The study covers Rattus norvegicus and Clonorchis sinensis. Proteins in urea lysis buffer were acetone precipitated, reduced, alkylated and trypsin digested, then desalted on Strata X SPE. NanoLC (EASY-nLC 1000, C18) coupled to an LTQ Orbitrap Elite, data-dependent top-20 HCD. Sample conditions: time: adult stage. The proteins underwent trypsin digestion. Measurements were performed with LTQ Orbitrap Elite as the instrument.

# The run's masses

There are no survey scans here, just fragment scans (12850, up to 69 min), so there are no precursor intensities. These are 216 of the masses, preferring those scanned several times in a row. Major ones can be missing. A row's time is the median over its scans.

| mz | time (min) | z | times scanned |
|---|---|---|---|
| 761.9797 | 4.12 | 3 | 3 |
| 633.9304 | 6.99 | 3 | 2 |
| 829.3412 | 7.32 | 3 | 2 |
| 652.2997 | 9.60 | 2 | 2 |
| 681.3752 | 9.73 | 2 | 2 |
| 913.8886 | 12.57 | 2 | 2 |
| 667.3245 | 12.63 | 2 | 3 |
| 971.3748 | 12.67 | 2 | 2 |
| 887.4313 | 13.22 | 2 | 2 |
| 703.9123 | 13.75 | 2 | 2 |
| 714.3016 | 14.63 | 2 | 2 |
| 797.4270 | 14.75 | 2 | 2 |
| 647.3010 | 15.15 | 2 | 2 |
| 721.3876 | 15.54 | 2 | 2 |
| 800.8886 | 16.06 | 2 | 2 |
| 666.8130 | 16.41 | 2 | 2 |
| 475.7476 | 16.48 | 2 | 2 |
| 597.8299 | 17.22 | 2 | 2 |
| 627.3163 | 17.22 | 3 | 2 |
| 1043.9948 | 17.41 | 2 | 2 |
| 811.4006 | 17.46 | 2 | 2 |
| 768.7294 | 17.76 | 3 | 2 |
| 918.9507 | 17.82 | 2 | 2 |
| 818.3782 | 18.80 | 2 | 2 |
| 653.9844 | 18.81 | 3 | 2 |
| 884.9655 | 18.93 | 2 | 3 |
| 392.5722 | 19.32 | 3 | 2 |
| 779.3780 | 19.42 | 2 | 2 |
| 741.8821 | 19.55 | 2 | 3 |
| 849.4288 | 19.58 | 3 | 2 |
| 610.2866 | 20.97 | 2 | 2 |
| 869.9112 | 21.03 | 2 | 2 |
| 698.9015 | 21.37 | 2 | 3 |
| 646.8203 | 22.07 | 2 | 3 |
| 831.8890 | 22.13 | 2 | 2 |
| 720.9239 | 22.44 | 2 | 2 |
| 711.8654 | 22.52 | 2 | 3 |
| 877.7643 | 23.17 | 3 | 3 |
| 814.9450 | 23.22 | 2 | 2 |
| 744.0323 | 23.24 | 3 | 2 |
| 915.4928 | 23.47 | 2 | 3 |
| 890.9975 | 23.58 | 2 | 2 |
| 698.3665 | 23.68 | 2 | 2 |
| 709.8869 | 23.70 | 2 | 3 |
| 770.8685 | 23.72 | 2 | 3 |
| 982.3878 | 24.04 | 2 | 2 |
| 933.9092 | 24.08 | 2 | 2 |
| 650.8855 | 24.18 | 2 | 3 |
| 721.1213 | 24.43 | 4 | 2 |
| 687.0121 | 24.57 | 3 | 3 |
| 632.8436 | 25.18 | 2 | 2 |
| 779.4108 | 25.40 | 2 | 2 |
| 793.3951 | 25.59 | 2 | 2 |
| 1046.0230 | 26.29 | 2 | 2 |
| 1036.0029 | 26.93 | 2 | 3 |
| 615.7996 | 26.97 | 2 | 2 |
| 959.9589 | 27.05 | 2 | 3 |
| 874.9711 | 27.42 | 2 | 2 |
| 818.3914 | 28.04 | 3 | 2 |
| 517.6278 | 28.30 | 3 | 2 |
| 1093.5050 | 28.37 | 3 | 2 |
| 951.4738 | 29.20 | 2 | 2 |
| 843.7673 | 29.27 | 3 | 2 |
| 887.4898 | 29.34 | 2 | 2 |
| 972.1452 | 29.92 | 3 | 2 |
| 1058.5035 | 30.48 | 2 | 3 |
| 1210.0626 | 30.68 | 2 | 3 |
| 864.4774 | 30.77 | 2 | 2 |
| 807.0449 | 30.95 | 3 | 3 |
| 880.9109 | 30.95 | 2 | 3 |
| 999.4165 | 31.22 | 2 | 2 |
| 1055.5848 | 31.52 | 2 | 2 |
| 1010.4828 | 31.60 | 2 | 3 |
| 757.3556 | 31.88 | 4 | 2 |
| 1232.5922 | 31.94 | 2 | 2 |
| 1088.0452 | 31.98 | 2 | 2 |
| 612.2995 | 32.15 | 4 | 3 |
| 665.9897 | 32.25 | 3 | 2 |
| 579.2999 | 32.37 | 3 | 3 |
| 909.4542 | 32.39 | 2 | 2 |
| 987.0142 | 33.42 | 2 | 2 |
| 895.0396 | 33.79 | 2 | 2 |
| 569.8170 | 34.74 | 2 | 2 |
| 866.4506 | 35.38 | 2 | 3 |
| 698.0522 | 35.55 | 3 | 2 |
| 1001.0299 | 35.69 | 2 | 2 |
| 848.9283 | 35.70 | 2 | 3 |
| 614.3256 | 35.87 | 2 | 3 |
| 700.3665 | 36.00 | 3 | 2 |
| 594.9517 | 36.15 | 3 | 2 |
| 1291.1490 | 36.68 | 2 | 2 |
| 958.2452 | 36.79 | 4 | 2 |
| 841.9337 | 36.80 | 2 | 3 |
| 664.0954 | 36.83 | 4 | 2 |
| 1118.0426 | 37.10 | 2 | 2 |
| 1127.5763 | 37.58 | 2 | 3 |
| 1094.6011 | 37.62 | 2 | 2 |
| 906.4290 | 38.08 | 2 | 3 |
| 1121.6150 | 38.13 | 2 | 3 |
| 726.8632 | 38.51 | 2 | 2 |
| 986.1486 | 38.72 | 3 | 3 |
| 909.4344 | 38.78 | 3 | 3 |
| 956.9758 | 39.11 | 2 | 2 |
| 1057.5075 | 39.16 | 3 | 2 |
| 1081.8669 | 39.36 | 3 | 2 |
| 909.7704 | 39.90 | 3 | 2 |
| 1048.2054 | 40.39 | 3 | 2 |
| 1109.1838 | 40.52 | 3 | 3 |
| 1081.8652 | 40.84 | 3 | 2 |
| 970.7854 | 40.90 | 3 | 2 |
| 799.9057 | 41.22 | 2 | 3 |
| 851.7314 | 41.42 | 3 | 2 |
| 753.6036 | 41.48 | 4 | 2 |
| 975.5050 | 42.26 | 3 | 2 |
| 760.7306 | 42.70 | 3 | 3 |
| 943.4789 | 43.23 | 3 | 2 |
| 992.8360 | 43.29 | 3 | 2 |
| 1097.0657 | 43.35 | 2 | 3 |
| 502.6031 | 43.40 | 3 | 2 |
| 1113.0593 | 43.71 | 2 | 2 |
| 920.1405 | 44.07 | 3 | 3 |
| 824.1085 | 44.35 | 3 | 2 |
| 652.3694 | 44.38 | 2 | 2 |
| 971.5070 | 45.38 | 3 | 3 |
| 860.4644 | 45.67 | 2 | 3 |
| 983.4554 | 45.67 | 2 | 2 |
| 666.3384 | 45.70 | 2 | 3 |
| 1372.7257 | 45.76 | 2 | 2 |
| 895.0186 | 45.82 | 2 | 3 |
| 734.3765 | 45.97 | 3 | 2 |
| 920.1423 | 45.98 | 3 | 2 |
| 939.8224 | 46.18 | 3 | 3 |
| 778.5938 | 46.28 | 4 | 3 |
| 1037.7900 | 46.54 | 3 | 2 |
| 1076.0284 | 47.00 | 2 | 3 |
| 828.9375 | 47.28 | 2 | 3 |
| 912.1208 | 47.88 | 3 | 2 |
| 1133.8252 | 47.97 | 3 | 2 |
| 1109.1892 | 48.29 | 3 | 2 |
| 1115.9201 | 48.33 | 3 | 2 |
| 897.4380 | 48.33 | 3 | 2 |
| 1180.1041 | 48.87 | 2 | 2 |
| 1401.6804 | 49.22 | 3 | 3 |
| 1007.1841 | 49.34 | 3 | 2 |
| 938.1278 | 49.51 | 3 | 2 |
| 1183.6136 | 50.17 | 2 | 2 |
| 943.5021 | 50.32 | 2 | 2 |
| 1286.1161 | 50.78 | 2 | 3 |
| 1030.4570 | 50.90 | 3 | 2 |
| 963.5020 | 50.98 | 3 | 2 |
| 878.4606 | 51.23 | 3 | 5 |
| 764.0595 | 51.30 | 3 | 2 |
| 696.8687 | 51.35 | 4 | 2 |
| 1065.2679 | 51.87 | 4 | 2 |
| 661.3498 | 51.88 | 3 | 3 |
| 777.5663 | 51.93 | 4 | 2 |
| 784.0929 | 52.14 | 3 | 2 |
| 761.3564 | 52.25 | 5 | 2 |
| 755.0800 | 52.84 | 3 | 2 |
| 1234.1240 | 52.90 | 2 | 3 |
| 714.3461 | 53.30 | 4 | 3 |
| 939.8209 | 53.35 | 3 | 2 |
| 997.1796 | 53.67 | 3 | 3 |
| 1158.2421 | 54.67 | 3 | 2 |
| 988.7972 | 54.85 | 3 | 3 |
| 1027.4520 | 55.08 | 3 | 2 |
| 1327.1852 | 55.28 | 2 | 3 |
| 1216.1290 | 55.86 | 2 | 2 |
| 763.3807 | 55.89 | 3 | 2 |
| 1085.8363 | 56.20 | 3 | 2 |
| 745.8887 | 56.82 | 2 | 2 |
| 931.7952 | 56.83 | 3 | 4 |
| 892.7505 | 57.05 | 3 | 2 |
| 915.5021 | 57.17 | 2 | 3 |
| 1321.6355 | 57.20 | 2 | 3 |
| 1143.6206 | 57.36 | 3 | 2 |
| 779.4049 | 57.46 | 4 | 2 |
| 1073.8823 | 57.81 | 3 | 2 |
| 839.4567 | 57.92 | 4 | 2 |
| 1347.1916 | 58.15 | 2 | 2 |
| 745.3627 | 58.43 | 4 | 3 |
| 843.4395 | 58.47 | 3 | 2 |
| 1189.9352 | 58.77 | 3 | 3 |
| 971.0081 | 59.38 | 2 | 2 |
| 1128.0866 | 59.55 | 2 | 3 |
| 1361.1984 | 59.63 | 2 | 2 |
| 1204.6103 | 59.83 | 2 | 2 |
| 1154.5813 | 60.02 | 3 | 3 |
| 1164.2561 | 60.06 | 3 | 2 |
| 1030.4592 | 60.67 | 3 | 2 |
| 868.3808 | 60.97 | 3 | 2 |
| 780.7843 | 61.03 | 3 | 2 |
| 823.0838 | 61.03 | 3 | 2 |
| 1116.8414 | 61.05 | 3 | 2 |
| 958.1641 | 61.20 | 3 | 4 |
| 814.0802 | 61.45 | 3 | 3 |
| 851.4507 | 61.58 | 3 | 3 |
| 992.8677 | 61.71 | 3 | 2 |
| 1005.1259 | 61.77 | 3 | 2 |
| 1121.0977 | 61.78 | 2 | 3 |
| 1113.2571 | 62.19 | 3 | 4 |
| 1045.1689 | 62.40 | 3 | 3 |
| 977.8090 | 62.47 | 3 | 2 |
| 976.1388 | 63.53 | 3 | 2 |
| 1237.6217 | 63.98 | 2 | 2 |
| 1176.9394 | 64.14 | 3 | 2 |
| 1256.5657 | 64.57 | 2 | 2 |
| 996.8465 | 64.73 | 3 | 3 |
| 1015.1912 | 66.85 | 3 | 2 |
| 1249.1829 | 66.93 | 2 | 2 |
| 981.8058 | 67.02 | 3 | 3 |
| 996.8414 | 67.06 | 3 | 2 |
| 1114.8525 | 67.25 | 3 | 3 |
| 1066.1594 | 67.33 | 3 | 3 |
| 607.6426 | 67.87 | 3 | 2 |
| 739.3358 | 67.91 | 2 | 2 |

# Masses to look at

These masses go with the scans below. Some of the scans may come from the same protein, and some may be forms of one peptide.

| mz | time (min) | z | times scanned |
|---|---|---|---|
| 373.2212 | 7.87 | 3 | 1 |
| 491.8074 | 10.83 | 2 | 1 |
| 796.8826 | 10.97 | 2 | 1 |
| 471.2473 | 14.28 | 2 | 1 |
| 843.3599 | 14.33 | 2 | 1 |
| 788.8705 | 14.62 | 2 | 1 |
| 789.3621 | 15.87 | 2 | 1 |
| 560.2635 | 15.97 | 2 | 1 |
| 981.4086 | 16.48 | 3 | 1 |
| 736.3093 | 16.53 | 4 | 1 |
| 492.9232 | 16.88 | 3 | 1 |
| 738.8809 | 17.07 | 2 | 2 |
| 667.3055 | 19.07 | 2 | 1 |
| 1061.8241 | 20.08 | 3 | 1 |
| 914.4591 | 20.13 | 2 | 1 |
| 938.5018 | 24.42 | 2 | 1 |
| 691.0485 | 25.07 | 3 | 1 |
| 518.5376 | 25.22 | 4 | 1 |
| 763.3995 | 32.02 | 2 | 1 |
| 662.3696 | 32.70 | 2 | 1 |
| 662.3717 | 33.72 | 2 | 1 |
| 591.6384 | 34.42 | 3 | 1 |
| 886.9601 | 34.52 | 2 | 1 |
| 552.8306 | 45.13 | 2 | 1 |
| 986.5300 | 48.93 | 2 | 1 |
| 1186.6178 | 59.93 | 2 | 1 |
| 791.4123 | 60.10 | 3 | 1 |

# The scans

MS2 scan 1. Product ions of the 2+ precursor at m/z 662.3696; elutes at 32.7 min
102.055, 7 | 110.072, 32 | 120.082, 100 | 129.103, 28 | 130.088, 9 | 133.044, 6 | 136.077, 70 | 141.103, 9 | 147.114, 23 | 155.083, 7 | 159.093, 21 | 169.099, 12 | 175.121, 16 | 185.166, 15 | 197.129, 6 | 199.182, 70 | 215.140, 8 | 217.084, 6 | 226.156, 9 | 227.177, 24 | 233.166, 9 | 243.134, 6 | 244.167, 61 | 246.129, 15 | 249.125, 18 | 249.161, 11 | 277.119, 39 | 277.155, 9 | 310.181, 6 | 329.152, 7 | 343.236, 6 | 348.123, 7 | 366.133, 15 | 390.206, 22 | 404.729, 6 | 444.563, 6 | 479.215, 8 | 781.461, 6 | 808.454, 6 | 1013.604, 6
Ions assigned: 147.11 -> y1 +K | 244.17 -> y2 +P | 343.24 -> y3 +V | 227.18 -> b2 +II | 129.10 -> y1-H2O | 130.09 -> y1-NH3 | 226.16 -> y2-H2O | 199.18 -> a2 | 197.13 -> internal VP | 215.14 -> internal EL-CO | 243.13 -> internal EL | 249.13 -> internal FE-CO | 249.16 -> internal LY-CO | 277.12 -> internal FE | 277.16 -> internal LY | 366.13 -> internal YSD | 390.21 -> internal IFE | 479.22 -> internal LYSD | 102.06 -> imm(E) | 120.08 -> imm(F) | 136.08 -> imm(Y)
Ranked matches:
#1 IIFELYSDVPK (90%)

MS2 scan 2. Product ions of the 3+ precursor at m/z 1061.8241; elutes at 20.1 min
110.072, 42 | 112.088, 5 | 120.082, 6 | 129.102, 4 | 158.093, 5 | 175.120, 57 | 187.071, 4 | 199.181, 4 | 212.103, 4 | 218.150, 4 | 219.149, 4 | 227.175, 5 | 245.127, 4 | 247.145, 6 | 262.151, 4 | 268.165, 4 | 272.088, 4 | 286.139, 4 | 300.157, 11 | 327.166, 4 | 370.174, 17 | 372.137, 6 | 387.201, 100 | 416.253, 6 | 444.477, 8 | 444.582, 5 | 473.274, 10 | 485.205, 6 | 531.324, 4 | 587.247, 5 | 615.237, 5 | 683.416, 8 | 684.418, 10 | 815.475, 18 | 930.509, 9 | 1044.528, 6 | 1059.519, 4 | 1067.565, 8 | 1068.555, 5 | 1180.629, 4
Ions assigned: 175.12 -> y1 +R | 262.15 -> y2 +S | 531.32 -> y5 +VAV | 815.48 -> y8 +GQV | 930.51 -> y9 +D | 1067.57 -> y10 +H | 1180.63 -> y11 +L | 615.24 -> b6 | 158.09 -> y1-NH3 | 245.13 -> y2-NH3 | 272.09 -> b3-H2O | 587.25 -> a6 | 372.14 -> internal PNC[Carbamidomethyl] | 110.07 -> imm(H) | 112.09 -> imm(R-NH3)
Ranked matches:
#1 DSSSTHPNC[Carbamidomethyl]IHC[Carbamidomethyl]VYDETLHDGQVVAVSR (90%)

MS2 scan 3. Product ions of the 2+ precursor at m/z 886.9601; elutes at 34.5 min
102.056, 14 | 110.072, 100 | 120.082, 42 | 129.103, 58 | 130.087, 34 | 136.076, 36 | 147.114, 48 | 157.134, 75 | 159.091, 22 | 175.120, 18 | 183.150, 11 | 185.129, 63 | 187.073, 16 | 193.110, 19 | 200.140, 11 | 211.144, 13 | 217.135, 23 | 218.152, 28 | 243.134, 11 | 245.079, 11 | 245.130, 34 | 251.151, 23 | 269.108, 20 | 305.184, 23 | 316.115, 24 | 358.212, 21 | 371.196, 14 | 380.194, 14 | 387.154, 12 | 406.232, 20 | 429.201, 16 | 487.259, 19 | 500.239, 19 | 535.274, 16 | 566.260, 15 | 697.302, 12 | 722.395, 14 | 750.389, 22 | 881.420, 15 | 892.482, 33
Ions assigned: 147.11 -> y1 +K | 218.15 -> y2 +A | 305.18 -> y3 +S | 406.23 -> y4 +T | 535.27 -> y5 +E | 892.48 -> y8 +PFL | 185.13 -> b2 +AL | 371.20 -> b4 +AD | 500.24 -> b5 +E | 750.39 -> b7 +LH | 881.42 -> b8 +M | 129.10 -> y1-H2O | 130.09 -> y1-NH3 | 200.14 -> y2-H2O | 157.13 -> a2 | 187.07 -> internal AD | 217.14 -> internal PF-CO | 243.13 -> internal EL | 245.08 -> internal DE | 245.13 -> internal PF | 251.15 -> internal LH | 269.11 -> internal HM | 316.12 -> internal ADE | 358.21 -> internal PFL | 380.19 -> internal ELH | 429.20 -> internal LADE | 487.26 -> internal PFLE | 102.06 -> imm(E) | 110.07 -> imm(H) | 120.08 -> imm(F)
Ranked matches:
#1 ALADELHMPFLETSAK (99%)

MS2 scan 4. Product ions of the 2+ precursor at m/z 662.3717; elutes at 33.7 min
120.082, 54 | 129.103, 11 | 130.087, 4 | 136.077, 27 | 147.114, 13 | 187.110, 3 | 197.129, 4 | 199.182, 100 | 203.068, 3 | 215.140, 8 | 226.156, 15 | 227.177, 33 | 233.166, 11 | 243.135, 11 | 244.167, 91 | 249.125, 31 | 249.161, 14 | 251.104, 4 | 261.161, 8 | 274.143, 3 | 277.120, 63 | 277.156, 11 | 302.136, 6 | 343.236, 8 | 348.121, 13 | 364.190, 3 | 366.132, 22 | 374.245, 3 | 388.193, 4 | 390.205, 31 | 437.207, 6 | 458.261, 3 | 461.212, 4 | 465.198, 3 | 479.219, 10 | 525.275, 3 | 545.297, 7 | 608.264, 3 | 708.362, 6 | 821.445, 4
Same precursor as scan 1. Recurring here: scan 1's b2, y1, y2 and y3.
Ions assigned: 147.11 -> y1 +K | 244.17 -> y2 +P | 343.24 -> y3 +V | 458.26 -> y4 +D | 545.30 -> y5 +S | 708.36 -> y6 +Y | 821.45 -> y7 +L | 227.18 -> b2 +II | 374.25 -> b3 +F | 129.10 -> y1-H2O | 130.09 -> y1-NH3 | 226.16 -> y2-H2O | 199.18 -> a2 | 197.13 -> internal VP | 203.07 -> internal SD | 215.14 -> internal EL-CO | 233.17 -> internal IF-CO | 243.14 -> internal EL | 249.13 -> internal FE-CO | 249.16 -> internal LY-CO | 251.10 -> internal YS | 261.16 -> internal IF | 277.12 -> internal FE | 277.16 -> internal LY | 302.14 -> internal SDV | 348.12 -> internal YSD-H2O | 364.19 -> internal LYS | 366.13 -> internal YSD | 390.21 -> internal IFE | 465.20 -> internal YSDV | 479.22 -> internal LYSD | 120.08 -> imm(F) | 136.08 -> imm(Y)
Ranked matches:
#1 IIFELYSDVPK (99%)

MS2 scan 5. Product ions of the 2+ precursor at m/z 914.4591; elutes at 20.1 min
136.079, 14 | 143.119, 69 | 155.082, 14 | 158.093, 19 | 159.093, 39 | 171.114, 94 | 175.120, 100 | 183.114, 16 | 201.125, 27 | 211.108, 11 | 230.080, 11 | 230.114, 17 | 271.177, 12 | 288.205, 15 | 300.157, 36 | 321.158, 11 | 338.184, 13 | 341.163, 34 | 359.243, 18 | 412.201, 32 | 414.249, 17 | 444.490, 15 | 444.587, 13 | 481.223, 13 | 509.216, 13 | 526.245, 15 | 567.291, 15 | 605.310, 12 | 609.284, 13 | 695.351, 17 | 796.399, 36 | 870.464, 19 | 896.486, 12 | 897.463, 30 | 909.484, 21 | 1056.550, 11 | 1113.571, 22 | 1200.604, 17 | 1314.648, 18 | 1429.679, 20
Ions assigned: 175.12 -> y1 +R | 338.18 -> y2 +Y | 567.29 -> y4 +TQ | 695.35 -> y5 +Q | 796.40 -> y6 +T | 909.48 -> y7 +I | 1056.55 -> y8 +F | 1113.57 -> y9 +G | 1200.60 -> y10 +S | 1314.65 -> y11 +N | 1429.68 -> y12 +D | 171.11 -> b2 +AV | 300.16 -> b3 +E | 158.09 -> y1-NH3 | 321.16 -> y2-NH3 | 143.12 -> a2 | 230.08 -> internal DN | 230.11 -> internal TQ | 136.08 -> imm(Y)
Ranked matches:
#1 AVEVDNSGFITQTQYR (99%)

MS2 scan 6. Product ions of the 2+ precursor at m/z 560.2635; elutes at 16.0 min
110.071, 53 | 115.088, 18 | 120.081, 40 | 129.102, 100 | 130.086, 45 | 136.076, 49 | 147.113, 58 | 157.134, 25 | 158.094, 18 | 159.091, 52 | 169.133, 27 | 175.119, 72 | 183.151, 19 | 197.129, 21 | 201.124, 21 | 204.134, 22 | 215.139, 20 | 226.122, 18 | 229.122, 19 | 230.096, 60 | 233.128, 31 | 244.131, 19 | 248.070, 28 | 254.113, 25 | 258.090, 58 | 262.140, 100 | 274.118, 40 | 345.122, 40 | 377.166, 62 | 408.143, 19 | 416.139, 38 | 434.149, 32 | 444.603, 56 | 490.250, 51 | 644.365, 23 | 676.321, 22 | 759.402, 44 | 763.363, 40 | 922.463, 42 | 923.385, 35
Ions assigned: 147.11 -> y1 +K | 262.14 -> y2 +D | 377.17 -> y3 +D | 490.25 -> y4 +L | 763.36 -> y6 +SW | 923.39 -> y7 +C[Carbamidomethyl] | 197.13 -> b2 +VP | 129.10 -> y1-H2O | 130.09 -> y1-NH3 | 244.13 -> y2-H2O | 169.13 -> a2 | 345.12 -> internal PC[Carbamidomethyl]S | 416.14 -> internal C[Carbamidomethyl]SW-H2O | 434.15 -> internal C[Carbamidomethyl]SW | 159.09 -> imm(W)
Ranked matches:
#1 VPC[Carbamidomethyl]SWLDDK (99%)

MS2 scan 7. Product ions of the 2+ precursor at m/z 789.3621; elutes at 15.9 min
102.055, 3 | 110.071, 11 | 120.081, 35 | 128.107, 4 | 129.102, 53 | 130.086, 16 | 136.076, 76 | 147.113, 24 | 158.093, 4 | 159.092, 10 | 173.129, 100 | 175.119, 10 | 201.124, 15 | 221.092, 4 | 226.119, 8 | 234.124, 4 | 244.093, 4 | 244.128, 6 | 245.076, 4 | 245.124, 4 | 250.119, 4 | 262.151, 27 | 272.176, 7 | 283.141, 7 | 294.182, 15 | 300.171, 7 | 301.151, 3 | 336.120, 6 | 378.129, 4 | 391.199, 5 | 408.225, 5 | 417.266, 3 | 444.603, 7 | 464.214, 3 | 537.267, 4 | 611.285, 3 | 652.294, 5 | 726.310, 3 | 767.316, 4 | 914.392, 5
Ions assigned: 147.11 -> y1 +K | 294.18 -> y2 +F | 408.23 -> y3 +N | 537.27 -> y4 +E | 652.29 -> y5 +D | 767.32 -> y6 +D | 914.39 -> y7 +F | 201.12 -> b2 +SI | 129.10 -> y1-H2O | 130.09 -> y1-NH3 | 391.20 -> y3-NH3 | 173.13 -> a2 | 221.09 -> internal YG | 244.09 -> internal EN | 244.13 -> internal N[Deamidated]K | 245.08 -> internal DE | 301.15 -> internal GN[Deamidated]K | 336.12 -> internal YGN[Deamidated] | 378.13 -> internal FDD | 464.21 -> internal YGN[Deamidated]K | 102.06 -> imm(E) | 120.08 -> imm(F) | 136.08 -> imm(Y)
Ranked matches:
#1 SIYGN[Deamidated]KFDDENFK (70%)
#2 SIYGNKFDDENFK at M+1 (15%)

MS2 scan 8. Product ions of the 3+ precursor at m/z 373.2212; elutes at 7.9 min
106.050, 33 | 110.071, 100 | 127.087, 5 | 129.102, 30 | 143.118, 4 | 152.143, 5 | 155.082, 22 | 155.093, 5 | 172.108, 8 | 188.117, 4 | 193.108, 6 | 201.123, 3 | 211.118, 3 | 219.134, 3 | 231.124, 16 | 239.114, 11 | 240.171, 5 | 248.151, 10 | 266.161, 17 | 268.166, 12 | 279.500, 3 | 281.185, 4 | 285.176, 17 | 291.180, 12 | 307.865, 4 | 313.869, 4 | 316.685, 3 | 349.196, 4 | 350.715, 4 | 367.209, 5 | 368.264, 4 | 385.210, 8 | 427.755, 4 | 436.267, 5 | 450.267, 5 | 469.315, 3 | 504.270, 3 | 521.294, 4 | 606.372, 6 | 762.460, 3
Ions assigned: 106.05 -> y1 +S | 219.13 -> y2 +L | 266.16 -> b2 +HK | 504.27 -> b4 +HT | 316.69 -> b5 2+ +K | 450.27 -> b8 2+ +PGL | 201.12 -> y2-H2O | 248.15 -> b2-H2O | 385.21 -> b3-H2O | 193.11 -> b3-H2O 2+ | 127.09 -> internal PG-CO | 155.08 -> internal PG | 211.12 -> internal HT-CO | 239.11 -> internal HT | 268.17 -> internal PGL | 349.20 -> internal KHT-H2O | 367.21 -> internal KHT | 110.07 -> imm(H)
Ranked matches:
#1 HKHTKPGLLS (98%)

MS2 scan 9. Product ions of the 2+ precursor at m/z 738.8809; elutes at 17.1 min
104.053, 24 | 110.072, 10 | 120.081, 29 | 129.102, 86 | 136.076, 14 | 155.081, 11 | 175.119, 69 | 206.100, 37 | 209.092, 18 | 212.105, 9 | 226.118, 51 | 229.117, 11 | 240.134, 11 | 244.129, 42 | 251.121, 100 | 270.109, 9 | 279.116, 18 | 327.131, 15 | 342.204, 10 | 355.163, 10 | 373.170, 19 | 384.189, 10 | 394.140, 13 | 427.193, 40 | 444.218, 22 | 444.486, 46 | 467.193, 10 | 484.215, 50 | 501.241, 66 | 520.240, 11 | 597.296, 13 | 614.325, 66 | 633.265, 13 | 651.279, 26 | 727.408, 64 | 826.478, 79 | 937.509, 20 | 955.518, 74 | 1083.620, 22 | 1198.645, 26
Ions assigned: 175.12 -> y1 +R | 444.22 -> y4 +PGD | 501.24 -> y5 +G | 614.33 -> y6 +L | 727.41 -> y7 +I | 826.48 -> y8 +V | 955.52 -> y9 +E | 1083.62 -> y10 +K | 1198.65 -> y11 +D | 279.12 -> b2 +MF | 394.14 -> b3 +D | 651.28 -> b5 +KE | 427.19 -> y4-NH3 | 484.22 -> y5-NH3 | 597.30 -> y6-NH3 | 937.51 -> y9-H2O | 633.27 -> b5-H2O | 251.12 -> a2 | 155.08 -> internal GP | 229.12 -> internal EV | 244.13 -> internal DK | 270.11 -> internal PGD | 327.13 -> internal GPGD | 342.20 -> internal EVI | 355.16 -> internal DKE-H2O | 373.17 -> internal DKE | 520.24 -> internal FDKE | 104.05 -> imm(M) | 120.08 -> imm(F)
Ranked matches:
#1 MFDKEVILGPGDR (99%)

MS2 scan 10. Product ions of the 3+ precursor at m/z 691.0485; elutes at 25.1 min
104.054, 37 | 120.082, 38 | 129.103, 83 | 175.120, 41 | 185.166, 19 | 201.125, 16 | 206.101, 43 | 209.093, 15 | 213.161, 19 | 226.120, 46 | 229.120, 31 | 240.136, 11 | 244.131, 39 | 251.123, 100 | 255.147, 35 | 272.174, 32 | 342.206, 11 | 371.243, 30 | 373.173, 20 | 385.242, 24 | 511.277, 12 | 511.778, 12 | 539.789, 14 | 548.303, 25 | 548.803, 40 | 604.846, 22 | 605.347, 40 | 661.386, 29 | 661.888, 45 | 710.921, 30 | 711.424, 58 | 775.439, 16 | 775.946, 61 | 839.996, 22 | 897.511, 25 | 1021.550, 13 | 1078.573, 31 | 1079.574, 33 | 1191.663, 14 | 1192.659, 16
Ions assigned: 175.12 -> y1 +R | 272.17 -> y2 +P | 371.24 -> y3 +V | 385.24 -> y6 2+ +RLE | 548.30 -> y10 2+ | 604.85 -> y11 2+ +L | 661.39 -> y12 2+ +I | 710.92 -> y13 2+ +V | 775.44 -> y14 2+ +E | 255.15 -> y2-NH3 | 1021.55 -> y9-NH3 | 511.28 -> y9-NH3 2+ | 1078.57 -> y10-NH3 | 539.79 -> y10-NH3 2+ | 1191.66 -> y11-NH3 | 251.12 -> a2 | 185.17 -> internal VI-CO | 201.13 -> internal EV-CO | 213.16 -> internal VI | 229.12 -> internal EV | 244.13 -> internal DK | 342.21 -> internal EVI | 373.17 -> internal DKE | 104.05 -> imm(M) | 120.08 -> imm(F) | 511.78 -> y9-NH3 2+ M+1 | 661.89 -> y12 2+ M+1 | 1079.57 -> y10-NH3 M+1 | 1192.66 -> y11-NH3 M+1
Ranked matches:
#1 MFDKEVILGPGDRLEVPR (99%)

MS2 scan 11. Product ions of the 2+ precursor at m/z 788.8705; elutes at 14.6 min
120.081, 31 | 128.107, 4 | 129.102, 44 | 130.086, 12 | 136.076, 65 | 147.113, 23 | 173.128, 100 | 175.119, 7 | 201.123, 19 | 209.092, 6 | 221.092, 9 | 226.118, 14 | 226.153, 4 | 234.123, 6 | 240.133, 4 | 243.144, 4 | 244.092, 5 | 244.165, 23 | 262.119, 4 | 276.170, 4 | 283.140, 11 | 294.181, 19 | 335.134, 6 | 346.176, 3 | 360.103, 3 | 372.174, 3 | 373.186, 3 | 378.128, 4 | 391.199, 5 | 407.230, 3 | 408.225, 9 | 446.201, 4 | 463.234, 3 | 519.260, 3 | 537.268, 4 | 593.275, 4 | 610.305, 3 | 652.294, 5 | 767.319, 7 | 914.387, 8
Ions assigned: 147.11 -> y1 +K | 294.18 -> y2 +F | 408.23 -> y3 +N | 537.27 -> y4 +E | 652.29 -> y5 +D | 767.32 -> y6 +D | 914.39 -> y7 +F | 201.12 -> b2 +SI | 129.10 -> y1-H2O | 130.09 -> y1-NH3 | 276.17 -> y2-H2O | 391.20 -> y3-NH3 | 519.26 -> y4-H2O | 346.18 -> b3-H2O | 173.13 -> a2 | 221.09 -> internal YG | 234.12 -> internal NF-CO | 243.14 -> internal NK | 244.09 -> internal EN | 262.12 -> internal NF | 335.13 -> internal YGN | 360.10 -> internal DDE | 378.13 -> internal FDD | 120.08 -> imm(F) | 136.08 -> imm(Y)
Ranked matches:
#1 SIYGNKFDDENFK (99%)

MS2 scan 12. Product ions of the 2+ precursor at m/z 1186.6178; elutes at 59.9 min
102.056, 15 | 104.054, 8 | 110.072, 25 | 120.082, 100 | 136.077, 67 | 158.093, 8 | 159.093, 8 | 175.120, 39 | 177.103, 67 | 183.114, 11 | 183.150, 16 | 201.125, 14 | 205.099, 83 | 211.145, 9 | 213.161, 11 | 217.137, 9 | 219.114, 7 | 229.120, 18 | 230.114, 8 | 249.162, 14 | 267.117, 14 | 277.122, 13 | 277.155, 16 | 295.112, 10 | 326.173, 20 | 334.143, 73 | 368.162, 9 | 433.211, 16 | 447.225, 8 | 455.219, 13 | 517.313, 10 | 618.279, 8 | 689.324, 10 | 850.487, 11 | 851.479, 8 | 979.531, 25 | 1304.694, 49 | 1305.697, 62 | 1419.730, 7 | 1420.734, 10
Ions assigned: 175.12 -> y1 +R | 517.31 -> y4 +TQL | 850.49 -> y7 +YAV | 979.53 -> y8 +E | 1304.69 -> y11 +PID | 1419.73 -> y12 +D | 205.10 -> b2 +GF | 334.14 -> b3 +E | 433.21 -> b4 +V | 158.09 -> y1-NH3 | 177.10 -> a2 | 183.11 -> internal VT-H2O | 183.15 -> internal PI-CO | 201.13 -> internal VT | 211.15 -> internal PI | 213.16 -> internal VL | 229.12 -> internal EV | 230.11 -> internal TQ | 249.16 -> internal LY-CO | 267.12 -> internal YM-CO | 277.12 -> internal FE | 277.16 -> internal LY | 295.11 -> internal YM | 326.17 -> internal LDP | 455.22 -> internal PIDE | 618.28 -> internal PIDEY | 689.32 -> internal PIDEYA | 102.06 -> imm(E) | 104.05 -> imm(M) | 120.08 -> imm(F) | 136.08 -> imm(Y) | 1305.70 -> y11 M+1 | 1420.73 -> y12 M+1
Ranked matches:
#1 GFEVLYMLDPIDEYAVTQLR (90%)

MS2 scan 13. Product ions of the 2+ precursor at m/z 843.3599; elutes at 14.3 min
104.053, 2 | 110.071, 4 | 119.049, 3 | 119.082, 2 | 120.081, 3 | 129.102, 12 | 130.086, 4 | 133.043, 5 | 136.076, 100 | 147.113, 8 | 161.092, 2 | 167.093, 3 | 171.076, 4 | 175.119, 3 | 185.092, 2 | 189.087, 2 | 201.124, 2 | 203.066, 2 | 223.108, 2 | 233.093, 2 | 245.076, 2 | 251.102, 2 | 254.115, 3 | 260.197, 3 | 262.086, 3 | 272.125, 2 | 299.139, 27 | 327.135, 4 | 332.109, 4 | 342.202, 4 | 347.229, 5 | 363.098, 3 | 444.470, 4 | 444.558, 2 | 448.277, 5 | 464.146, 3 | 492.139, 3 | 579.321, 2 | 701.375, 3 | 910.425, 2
Ions assigned: 147.11 -> y1 +K | 260.20 -> y2 +L | 347.23 -> y3 +S | 448.28 -> y4 +T | 579.32 -> y5 +M | 910.43 -> y8 +SDE | 327.14 -> b2 +YY | 129.10 -> y1-H2O | 130.09 -> y1-NH3 | 299.14 -> a2 | 161.09 -> internal ST-CO | 171.08 -> internal ST-H2O | 189.09 -> internal ST | 201.12 -> internal SL | 203.07 -> internal SD | 223.11 -> internal YS-CO | 233.09 -> internal YS-H2O | 245.08 -> internal DE | 251.10 -> internal YS | 262.09 -> internal TC[Carbamidomethyl] | 332.11 -> internal SDE | 363.10 -> internal C[Carbamidomethyl]SD | 464.15 -> internal TC[Carbamidomethyl]SD | 492.14 -> internal C[Carbamidomethyl]SDE | 104.05 -> imm(M) | 133.04 -> imm(C(cam)) | 136.08 -> imm(Y)
Ranked matches:
#1 YYSTTC[Carbamidomethyl]SDEMTSLK (99%)

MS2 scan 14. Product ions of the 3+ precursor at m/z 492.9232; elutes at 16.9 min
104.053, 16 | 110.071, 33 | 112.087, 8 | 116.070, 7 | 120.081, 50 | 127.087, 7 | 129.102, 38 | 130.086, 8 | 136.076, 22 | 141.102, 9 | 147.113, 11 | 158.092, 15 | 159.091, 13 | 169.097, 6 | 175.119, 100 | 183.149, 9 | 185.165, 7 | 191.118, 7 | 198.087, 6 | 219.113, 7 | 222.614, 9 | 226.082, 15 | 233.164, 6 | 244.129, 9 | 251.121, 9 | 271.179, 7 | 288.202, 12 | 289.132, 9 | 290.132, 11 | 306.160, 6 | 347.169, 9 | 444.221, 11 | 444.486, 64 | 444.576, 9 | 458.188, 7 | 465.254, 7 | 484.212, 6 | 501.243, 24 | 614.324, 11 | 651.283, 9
Same neutral mass as scan 9, at another charge and at about the same time. Recurring here: that scan's b5, y1, y4, y5 and y6.
Ions assigned: 175.12 -> y1 +R | 347.17 -> y3 +GD | 444.22 -> y4 +P | 222.61 -> y4 2+ | 501.24 -> y5 +G | 251.12 -> y5 2+ | 614.32 -> y6 +L | 651.28 -> b5 | 158.09 -> y1-NH3 | 484.21 -> y5-NH3 | 244.13 -> internal DK | 104.05 -> imm(M) | 112.09 -> imm(R-NH3) | 120.08 -> imm(F)
Ranked matches:
#1 MFDKEVILGPGDR (99%)

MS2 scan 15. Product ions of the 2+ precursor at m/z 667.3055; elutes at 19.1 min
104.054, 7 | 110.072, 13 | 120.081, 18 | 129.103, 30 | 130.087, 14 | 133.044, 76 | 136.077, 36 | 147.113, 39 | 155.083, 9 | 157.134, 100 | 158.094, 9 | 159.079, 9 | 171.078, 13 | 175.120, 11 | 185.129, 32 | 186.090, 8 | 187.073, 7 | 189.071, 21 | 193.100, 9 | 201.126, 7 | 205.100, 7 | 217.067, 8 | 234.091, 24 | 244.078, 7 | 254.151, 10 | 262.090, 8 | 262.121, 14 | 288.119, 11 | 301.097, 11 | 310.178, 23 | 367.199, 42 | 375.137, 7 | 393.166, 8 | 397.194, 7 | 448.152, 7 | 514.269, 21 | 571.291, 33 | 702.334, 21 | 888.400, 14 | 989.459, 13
Ions assigned: 147.11 -> y1 +K | 310.18 -> y2 +Y | 367.20 -> y3 +G | 514.27 -> y4 +F | 571.29 -> y5 +G | 702.33 -> y6 +M | 888.40 -> y8 +GE | 185.13 -> b2 +AL | 129.10 -> y1-H2O | 130.09 -> y1-NH3 | 157.13 -> a2 | 159.08 -> internal TG | 187.07 -> internal GE | 189.07 -> internal MG | 205.10 -> internal GF | 234.09 -> internal C[Carbamidomethyl]T-CO | 244.08 -> internal C[Carbamidomethyl]T-H2O | 262.09 -> internal C[Carbamidomethyl]T | 262.12 -> internal GFG | 288.12 -> internal TGE | 375.14 -> internal GEMG | 448.15 -> internal C[Carbamidomethyl]TGE | 104.05 -> imm(M) | 120.08 -> imm(F) | 133.04 -> imm(C(cam)) | 136.08 -> imm(Y)
Ranked matches:
#1 ALC[Carbamidomethyl]TGEMGFGYK (99%)

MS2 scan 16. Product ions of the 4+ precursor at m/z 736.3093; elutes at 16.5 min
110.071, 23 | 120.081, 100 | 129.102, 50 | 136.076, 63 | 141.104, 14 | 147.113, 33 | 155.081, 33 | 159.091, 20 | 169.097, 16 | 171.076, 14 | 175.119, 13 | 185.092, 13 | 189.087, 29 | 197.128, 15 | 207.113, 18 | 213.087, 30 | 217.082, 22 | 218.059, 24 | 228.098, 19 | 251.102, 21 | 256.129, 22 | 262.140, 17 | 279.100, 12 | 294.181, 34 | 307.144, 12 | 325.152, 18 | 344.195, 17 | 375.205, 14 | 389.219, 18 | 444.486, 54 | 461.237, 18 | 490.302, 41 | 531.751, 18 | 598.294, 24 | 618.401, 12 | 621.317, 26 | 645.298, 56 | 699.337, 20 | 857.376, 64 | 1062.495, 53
Ions assigned: 147.11 -> y1 +K | 262.14 -> y2 +D | 461.24 -> y4 +AQ | 598.29 -> y5 +H | 699.34 -> y6 +T | 1062.50 -> y9 +PEH | 531.75 -> y9 2+ | 217.08 -> b2 +SE | 129.10 -> y1-H2O | 189.09 -> a2 | 256.13 -> internal PGT | 110.07 -> imm(H) | 120.08 -> imm(F) | 136.08 -> imm(Y)
Ranked matches:
#1 SEGC[Carbamidomethyl]GC[Carbamidomethyl]VDYEFSPGTSFPEHTHAQDK (90%)

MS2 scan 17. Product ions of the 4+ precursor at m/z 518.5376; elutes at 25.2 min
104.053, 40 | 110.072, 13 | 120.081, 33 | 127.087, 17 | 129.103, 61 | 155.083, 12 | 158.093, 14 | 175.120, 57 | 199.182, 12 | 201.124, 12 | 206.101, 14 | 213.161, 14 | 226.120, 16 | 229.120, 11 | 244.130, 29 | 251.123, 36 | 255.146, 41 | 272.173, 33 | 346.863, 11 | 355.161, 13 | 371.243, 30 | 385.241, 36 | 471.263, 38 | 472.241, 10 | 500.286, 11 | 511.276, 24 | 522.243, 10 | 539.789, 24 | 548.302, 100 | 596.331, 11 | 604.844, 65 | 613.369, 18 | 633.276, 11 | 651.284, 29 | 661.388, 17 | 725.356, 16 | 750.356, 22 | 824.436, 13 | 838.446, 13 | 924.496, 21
The same neutral mass as scan 10, at another charge and at about the same time. The peaks in common include scan 10's y1, y2, y3, y6 2+, y10 2+, y11 2+ and y12 2+.
Ions assigned: 175.12 -> y1 +R | 272.17 -> y2 +P | 371.24 -> y3 +V | 500.29 -> y4 +E | 613.37 -> y5 +L | 385.24 -> y6 2+ +R | 471.26 -> y8 2+ +GD | 346.86 -> y9 3+ +P | 548.30 -> y10 2+ +G | 604.84 -> y11 2+ +L | 661.39 -> y12 2+ +I | 522.24 -> b4 | 651.28 -> b5 +E | 750.36 -> b6 +V | 158.09 -> y1-NH3 | 255.15 -> y2-NH3 | 924.50 -> y8-NH3 | 511.28 -> y9-NH3 2+ | 539.79 -> y10-NH3 2+ | 596.33 -> y11-NH3 2+ | 633.28 -> b5-H2O | 251.12 -> a2 | 127.09 -> internal GP-CO | 155.08 -> internal GP | 201.12 -> internal EV-CO | 213.16 -> internal VI | 229.12 -> internal EV | 244.13 -> internal DK | 472.24 -> internal DKEV | 104.05 -> imm(M) | 120.08 -> imm(F)
Ranked matches:
#1 MFDKEVILGPGDRLEVPR (99%)

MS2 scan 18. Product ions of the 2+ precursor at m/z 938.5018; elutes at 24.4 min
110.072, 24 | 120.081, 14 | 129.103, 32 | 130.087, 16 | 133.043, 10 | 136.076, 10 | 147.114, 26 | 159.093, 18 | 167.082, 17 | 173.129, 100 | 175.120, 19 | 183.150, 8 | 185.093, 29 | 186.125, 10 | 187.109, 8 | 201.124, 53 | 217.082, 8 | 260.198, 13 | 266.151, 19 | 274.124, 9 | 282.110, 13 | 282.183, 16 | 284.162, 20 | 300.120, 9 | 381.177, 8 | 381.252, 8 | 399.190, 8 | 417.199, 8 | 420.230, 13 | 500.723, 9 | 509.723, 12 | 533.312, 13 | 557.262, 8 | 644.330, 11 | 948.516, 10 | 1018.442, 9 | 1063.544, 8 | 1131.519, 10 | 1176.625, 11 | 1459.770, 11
Ions assigned: 147.11 -> y1 +K | 260.20 -> y2 +I | 420.23 -> y3 +C[Carbamidomethyl] | 533.31 -> y4 +L | 948.52 -> y8 | 1063.54 -> y9 +D | 1176.63 -> y10 +L | 1459.77 -> y13 +PSV | 201.12 -> b2 +SL | 417.20 -> b4 +TD | 129.10 -> y1-H2O | 130.09 -> y1-NH3 | 284.16 -> b3-H2O | 399.19 -> b4-H2O | 173.13 -> a2 | 167.08 -> internal PS-H2O | 185.09 -> internal PS | 186.13 -> internal GK | 187.11 -> internal SV | 217.08 -> internal TD | 274.12 -> internal LC[Carbamidomethyl] | 282.11 -> internal DPS-H2O | 300.12 -> internal DPS | 133.04 -> imm(C(cam))
Ranked matches:
#1 SLTDPSVLDTGKELC[Carbamidomethyl]IK (99%)

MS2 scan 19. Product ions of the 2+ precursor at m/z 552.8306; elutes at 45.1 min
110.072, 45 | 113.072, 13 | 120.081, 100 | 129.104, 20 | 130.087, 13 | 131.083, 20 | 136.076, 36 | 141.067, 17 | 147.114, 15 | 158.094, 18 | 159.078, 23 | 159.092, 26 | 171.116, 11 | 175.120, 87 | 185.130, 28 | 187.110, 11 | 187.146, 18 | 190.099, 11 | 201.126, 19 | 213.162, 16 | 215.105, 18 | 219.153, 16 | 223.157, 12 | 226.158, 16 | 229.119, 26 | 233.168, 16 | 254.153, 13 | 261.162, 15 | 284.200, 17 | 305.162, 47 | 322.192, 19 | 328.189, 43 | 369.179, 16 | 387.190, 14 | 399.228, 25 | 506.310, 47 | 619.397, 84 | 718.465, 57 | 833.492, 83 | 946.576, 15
Ions assigned: 175.12 -> y1 +R | 322.19 -> y2 +F | 506.31 -> y4 +AL | 619.40 -> y5 +L | 718.47 -> y6 +V | 833.49 -> y7 +D | 946.58 -> y8 +I | 159.08 -> b2 +GT | 387.19 -> b4 +ID | 158.09 -> y1-NH3 | 305.16 -> y2-NH3 | 141.07 -> b2-H2O | 254.15 -> b3-H2O | 369.18 -> b4-H2O | 131.08 -> a2 | 185.13 -> internal LA | 187.11 -> internal DV-CO | 201.13 -> internal ID-CO | 213.16 -> internal VL | 215.11 -> internal DV | 229.12 -> internal ID | 233.17 -> internal LF-CO | 261.16 -> internal LF | 284.20 -> internal VLA | 328.19 -> internal IDV | 399.23 -> internal DVLA | 120.08 -> imm(F)
Ranked matches:
#1 GTIDVLALFR (99%)

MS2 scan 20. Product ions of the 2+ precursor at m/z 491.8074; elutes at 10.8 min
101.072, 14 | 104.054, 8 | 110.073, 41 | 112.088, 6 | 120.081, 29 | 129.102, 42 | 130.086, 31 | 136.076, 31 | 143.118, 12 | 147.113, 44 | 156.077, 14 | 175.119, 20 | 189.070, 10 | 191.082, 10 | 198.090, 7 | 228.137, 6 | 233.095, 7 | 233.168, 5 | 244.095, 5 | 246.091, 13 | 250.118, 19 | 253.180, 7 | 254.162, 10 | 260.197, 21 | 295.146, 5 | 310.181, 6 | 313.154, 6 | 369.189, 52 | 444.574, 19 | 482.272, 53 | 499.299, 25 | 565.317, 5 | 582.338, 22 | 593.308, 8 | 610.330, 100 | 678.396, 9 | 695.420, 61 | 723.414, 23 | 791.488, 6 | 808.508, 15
Ions assigned: 147.11 -> y1 +K | 260.20 -> y2 +L | 254.16 -> b2 +RP | 369.19 -> b3 +D | 482.27 -> b4 +I | 610.33 -> b5 +Q | 723.41 -> b6 +I | 129.10 -> y1-H2O | 130.09 -> y1-NH3 | 593.31 -> b5-NH3 | 582.34 -> a5 | 695.42 -> a6 | 101.07 -> imm(Q) | 112.09 -> imm(R-NH3)
Ranked matches:
#1 RPDIQILK (90%)

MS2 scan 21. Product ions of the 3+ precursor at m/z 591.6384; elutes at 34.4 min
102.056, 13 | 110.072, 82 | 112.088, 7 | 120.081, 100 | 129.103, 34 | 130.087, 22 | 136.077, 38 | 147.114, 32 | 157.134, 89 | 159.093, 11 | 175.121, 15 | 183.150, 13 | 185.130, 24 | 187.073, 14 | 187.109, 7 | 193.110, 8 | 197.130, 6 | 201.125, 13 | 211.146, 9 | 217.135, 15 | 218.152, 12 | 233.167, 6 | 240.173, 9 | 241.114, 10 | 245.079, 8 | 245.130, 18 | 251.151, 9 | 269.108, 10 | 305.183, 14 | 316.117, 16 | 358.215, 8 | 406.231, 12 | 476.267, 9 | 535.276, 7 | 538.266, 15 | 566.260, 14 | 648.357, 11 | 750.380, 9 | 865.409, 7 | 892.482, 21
Same neutral mass as scan 3, at another charge and at about the same time. The peaks in common include scan 3's b2, b7, y1, y2, y3, y4, y5 and y8.
Ions assigned: 147.11 -> y1 +K | 218.15 -> y2 +A | 305.18 -> y3 +S | 406.23 -> y4 +T | 535.28 -> y5 +E | 648.36 -> y6 +L | 892.48 -> y8 +PF | 185.13 -> b2 +AL | 750.38 -> b7 | 129.10 -> y1-H2O | 130.09 -> y1-NH3 | 201.13 -> y2-NH3 | 157.13 -> a2 | 187.07 -> internal AD | 217.14 -> internal PF-CO | 241.11 -> internal HM-CO | 245.08 -> internal DE | 245.13 -> internal PF | 251.15 -> internal LH | 269.11 -> internal HM | 316.12 -> internal ADE | 358.22 -> internal PFL | 102.06 -> imm(E) | 110.07 -> imm(H) | 120.08 -> imm(F)
Ranked matches:
#1 ALADELHMPFLETSAK (99%)

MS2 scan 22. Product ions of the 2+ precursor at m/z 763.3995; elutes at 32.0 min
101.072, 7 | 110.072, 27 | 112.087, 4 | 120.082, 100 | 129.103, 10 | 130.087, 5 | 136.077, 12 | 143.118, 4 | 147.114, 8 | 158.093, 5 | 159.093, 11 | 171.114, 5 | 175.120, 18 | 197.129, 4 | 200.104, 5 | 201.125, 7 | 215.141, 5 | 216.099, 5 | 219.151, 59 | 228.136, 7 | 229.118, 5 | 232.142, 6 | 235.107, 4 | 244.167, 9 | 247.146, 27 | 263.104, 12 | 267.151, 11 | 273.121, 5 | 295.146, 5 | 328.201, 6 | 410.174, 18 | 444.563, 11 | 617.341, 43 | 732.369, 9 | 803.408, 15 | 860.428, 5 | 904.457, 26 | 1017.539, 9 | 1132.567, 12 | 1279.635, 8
Ions assigned: 175.12 -> y1 +R | 232.14 -> y2 +G | 617.34 -> y6 | 732.37 -> y7 +D | 803.41 -> y8 +A | 904.46 -> y9 +T | 1017.54 -> y10 +I | 1132.57 -> y11 +D | 1279.64 -> y12 +F | 247.15 -> b2 +VF | 158.09 -> y1-NH3 | 328.20 -> y3-NH3 | 219.15 -> a2 | 143.12 -> internal LG-CO | 171.11 -> internal LG | 197.13 -> internal IT-H2O | 201.13 -> internal DI-CO | 215.14 -> internal IT | 216.10 -> internal SQ | 229.12 -> internal DI | 235.11 -> internal FD-CO | 263.10 -> internal FD | 267.15 -> internal FF-CO | 273.12 -> internal GSQ | 295.15 -> internal FF | 410.17 -> internal FFD | 101.07 -> imm(Q) | 112.09 -> imm(R-NH3) | 120.08 -> imm(F)
Ranked matches:
#1 VFFDITADGSQLGR (99%)

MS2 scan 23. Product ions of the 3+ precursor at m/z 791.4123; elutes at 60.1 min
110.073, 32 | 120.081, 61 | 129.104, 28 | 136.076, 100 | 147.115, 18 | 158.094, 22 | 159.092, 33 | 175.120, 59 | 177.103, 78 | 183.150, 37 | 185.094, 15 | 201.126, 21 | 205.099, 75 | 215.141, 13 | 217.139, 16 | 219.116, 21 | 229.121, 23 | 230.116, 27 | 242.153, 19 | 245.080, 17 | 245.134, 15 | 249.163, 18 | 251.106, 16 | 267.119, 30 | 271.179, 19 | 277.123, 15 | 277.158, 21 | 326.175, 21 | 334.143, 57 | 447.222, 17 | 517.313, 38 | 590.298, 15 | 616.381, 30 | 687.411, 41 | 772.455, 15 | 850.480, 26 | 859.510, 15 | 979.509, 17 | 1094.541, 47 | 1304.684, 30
Same neutral mass as scan 12, in a different charge state and at about the same time. The peaks in common include scan 12's b2, b3, y1, y4, y7, y8 and y11.
Ions assigned: 175.12 -> y1 +R | 517.31 -> y4 +TQL | 616.38 -> y5 +V | 687.41 -> y6 +A | 850.48 -> y7 +Y | 979.51 -> y8 +E | 1094.54 -> y9 +D | 1304.68 -> y11 +PI | 205.10 -> b2 +GF | 334.14 -> b3 +E | 158.09 -> y1-NH3 | 271.18 -> y2-NH3 | 177.10 -> a2 | 201.13 -> internal VT | 217.14 -> internal ML-CO | 229.12 -> internal EV | 230.12 -> internal TQ | 242.15 -> internal QL | 245.08 -> internal DE | 245.13 -> internal ML | 277.16 -> internal LY | 326.18 -> internal LDP | 120.08 -> imm(F) | 136.08 -> imm(Y)
Ranked matches:
#1 GFEVLYMLDPIDEYAVTQLR (98%)

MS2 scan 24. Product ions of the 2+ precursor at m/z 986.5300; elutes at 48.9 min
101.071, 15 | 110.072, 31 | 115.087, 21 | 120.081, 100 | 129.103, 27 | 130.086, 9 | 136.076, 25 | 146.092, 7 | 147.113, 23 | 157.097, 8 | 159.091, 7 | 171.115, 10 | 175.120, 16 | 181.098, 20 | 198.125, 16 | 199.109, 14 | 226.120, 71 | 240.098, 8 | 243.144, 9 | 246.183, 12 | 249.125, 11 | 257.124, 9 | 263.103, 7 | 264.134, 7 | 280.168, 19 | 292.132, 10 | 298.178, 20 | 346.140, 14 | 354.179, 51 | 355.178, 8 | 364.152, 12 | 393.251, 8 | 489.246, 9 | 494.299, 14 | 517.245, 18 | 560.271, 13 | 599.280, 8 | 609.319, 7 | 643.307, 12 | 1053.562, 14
Ions assigned: 147.11 -> y1 +K | 246.18 -> y2 +V | 393.25 -> y3 +F | 494.30 -> y4 +T | 609.32 -> y5 +D | 1053.56 -> y9 | 157.10 -> b2 +GV | 130.09 -> y1-NH3 | 129.10 -> a2 | 280.17 -> internal VPT-H2O | 298.18 -> internal VPT | 346.14 -> internal FDT-H2O | 354.18 -> internal PQQ | 364.15 -> internal FDT | 517.25 -> internal PQQY | 560.27 -> internal PTVFD | 101.07 -> imm(Q) | 120.08 -> imm(F) | 136.08 -> imm(Y)
Ranked matches:
#1 GVFPQQYVPTVFDTFVK (90%)

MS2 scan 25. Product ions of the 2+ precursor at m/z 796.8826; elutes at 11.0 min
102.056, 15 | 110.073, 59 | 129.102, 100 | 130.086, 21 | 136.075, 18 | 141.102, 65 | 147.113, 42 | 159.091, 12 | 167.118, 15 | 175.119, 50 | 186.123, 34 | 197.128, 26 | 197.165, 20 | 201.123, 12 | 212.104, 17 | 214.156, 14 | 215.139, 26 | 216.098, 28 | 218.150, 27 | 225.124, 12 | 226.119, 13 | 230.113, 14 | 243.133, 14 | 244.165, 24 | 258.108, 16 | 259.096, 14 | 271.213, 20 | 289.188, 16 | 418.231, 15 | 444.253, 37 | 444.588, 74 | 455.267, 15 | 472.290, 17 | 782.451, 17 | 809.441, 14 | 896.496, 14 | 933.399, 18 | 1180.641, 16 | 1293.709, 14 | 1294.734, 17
Ions assigned: 147.11 -> y1 +K | 218.15 -> y2 +A | 289.19 -> y3 +A | 418.23 -> y4 +E | 933.40 -> b8 | 129.10 -> y1-H2O | 130.09 -> y1-NH3 | 201.12 -> y2-NH3 | 102.06 -> imm(E)
Ranked matches:
#1 KMDATQEEIEEAAK (90%)

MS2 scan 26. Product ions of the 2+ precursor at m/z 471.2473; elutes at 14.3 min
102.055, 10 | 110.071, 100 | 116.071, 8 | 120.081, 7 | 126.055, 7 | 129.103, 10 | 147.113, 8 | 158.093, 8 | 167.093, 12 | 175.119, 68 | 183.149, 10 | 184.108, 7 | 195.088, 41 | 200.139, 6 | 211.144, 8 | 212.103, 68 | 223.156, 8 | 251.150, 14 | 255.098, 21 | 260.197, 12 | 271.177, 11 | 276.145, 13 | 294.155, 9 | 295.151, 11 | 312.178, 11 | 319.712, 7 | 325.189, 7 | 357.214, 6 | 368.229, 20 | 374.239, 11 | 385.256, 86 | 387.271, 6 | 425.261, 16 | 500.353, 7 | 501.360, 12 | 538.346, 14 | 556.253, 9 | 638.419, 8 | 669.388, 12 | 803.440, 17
Ions assigned: 175.12 -> y1 +R | 312.18 -> y2 +H | 425.26 -> y3 +I | 538.35 -> y4 +I | 669.39 -> y5 +M | 158.09 -> y1-NH3 | 295.15 -> y2-NH3 | 255.10 -> b2-H2O | 116.07 -> a1 | 102.06 -> imm(E) | 110.07 -> imm(H)
Ranked matches:
#1 [Acetyl]-TEMIIHR (99%)

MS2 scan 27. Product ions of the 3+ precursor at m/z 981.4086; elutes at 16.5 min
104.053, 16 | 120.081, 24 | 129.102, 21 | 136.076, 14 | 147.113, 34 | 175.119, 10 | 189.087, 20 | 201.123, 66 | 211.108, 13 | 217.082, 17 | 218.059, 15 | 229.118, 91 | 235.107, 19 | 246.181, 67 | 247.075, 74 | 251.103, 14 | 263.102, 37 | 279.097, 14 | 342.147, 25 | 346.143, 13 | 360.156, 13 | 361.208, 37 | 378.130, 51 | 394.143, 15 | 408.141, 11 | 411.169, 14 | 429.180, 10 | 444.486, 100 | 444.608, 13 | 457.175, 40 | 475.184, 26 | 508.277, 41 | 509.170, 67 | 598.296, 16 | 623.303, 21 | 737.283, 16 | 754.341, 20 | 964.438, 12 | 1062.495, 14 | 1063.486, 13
Same neutral mass as scan 16, at another charge and at about the same time. Recurring here: scan 16's b2, y1, y5 and y9.
Ions assigned: 147.11 -> y1 +K | 598.30 -> y5 | 1062.50 -> y9 | 217.08 -> b2 +SE | 129.10 -> y1-H2O | 189.09 -> a2 | 120.08 -> imm(F) | 136.08 -> imm(Y)
Ranked matches:
#1 SEGC[Carbamidomethyl]GC[Carbamidomethyl]VDYEFSPGTSFPEHTHAQDK (60%)

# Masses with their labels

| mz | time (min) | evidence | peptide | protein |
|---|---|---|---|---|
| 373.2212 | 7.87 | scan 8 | HKHTKPGLLS | Peptidyl-prolyl cis-trans isomerase (A0A8T1N0B2) |
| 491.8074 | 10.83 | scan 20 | RPDIQILK | Multidrug resistance protein 1 (A0A8T1MSX4) |
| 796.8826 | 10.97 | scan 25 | KMDATQEEIEEAAK | Multidrug resistance protein 1 (A0A8T1MSX4) |
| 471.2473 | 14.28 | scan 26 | [Acetyl]-TEMIIHR | Uncharacterized protein (G7YK00) |
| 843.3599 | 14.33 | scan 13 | YYSTTC[Carbamidomethyl]SDEMTSLK | Heat shock protein HSP 90-alpha (A0A8T1MHM7) |
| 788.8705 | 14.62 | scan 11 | SIYGNKFDDENFK | Peptidyl-prolyl cis-trans isomerase (A0A8T1N0B2) |
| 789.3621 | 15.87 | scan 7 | SIYGN[Deamidated]KFDDENFK (uncertain) | Peptidyl-prolyl cis-trans isomerase (A0A8T1N0B2) |
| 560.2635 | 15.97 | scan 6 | VPC[Carbamidomethyl]SWLDDK | Peptidyl-prolyl cis-trans isomerase (A0A8T1N0B2) |
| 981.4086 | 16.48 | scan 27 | SEGC[Carbamidomethyl]GC[Carbamidomethyl]VDYEFSPGTSFPEHTHAQDK (uncertain) | Uncharacterized protein (G7YK00), if the peptide is right |
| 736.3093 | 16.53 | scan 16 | SEGC[Carbamidomethyl]GC[Carbamidomethyl]VDYEFSPGTSFPEHTHAQDK | Uncharacterized protein (G7YK00) |
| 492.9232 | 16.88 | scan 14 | MFDKEVILGPGDR | Uncharacterized protein (G7YK00) |
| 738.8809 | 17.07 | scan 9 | MFDKEVILGPGDR | Uncharacterized protein (G7YK00) |
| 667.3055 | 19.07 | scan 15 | ALC[Carbamidomethyl]TGEMGFGYK | Peptidyl-prolyl cis-trans isomerase (A0A8T1N0B2) |
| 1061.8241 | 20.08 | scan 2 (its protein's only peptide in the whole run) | DSSSTHPNC[Carbamidomethyl]IHC[Carbamidomethyl]VYDETLHDGQVVAVSR | UPAR/Ly6 domain-containing protein (A0A8T1MX03) (rests on one peptide) |
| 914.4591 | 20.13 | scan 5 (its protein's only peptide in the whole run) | AVEVDNSGFITQTQYR | Sarcoplasmic calcium-binding protein (H2KNY0) (rests on one peptide) |
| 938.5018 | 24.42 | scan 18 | SLTDPSVLDTGKELC[Carbamidomethyl]IK | Heat shock protein HSP 90-alpha (A0A8T1MHM7) |
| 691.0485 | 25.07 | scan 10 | MFDKEVILGPGDRLEVPR | Uncharacterized protein (G7YK00) |
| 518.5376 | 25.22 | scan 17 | MFDKEVILGPGDRLEVPR | Uncharacterized protein (G7YK00) |
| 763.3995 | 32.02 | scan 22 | VFFDITADGSQLGR | Peptidyl-prolyl cis-trans isomerase (A0A8T1N0B2) |
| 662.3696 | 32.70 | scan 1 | IIFELYSDVPK | Peptidyl-prolyl cis-trans isomerase (A0A8T1N0B2) |
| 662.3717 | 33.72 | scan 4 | IIFELYSDVPK | Peptidyl-prolyl cis-trans isomerase (A0A8T1N0B2) |
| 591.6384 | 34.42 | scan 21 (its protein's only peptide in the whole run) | ALADELHMPFLETSAK | Ras- protein ORAB-1 (A0A8T1MJF1) (rests on one peptide) |
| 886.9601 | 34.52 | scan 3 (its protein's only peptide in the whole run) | ALADELHMPFLETSAK | Ras- protein ORAB-1 (A0A8T1MJF1) (rests on one peptide) |
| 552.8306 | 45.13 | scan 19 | GTIDVLALFR | Multidrug resistance protein 1 (A0A8T1MSX4) |
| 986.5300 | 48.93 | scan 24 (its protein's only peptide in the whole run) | GVFPQQYVPTVFDTFVK | Ras homolog gene family member A (H2KS32) (rests on one peptide) |
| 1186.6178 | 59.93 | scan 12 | GFEVLYMLDPIDEYAVTQLR | Heat shock protein HSP 90-alpha (A0A8T1MHM7) |
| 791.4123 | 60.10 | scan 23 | GFEVLYMLDPIDEYAVTQLR | Heat shock protein HSP 90-alpha (A0A8T1MHM7) |

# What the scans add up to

- Scans 1, 4, 6, 7, 8, 11, 15 and 22: 6 peptides of Peptidyl-prolyl cis-trans isomerase (CSKR_203692, A0A8T1N0B2). These scans cover residues 5-29, 36-47, 75-97 and 115-123 of its 162 residues.
- Scans 9, 10, 14, 16, 17 and 26: 4 peptides of Uncharacterized protein (CLF_109936, G7YK00). These scans cover residues 2-8, 28-53 and 66-83 of its 105 residues. Scan 27 may belong here too.
- Scans 12, 13, 18 and 23: 3 peptides of Heat shock protein HSP 90-alpha (CSKR_109678, A0A8T1MHM7). These scans cover residues 58-74, 450-463 and 500-519 of its 714 residues.
- Scans 19, 20 and 25: 3 peptides of Multidrug resistance protein 1 (CSKR_112671, A0A8T1MSX4). These scans cover residues 379-386, 467-480 and 948-957 of its 1261 residues.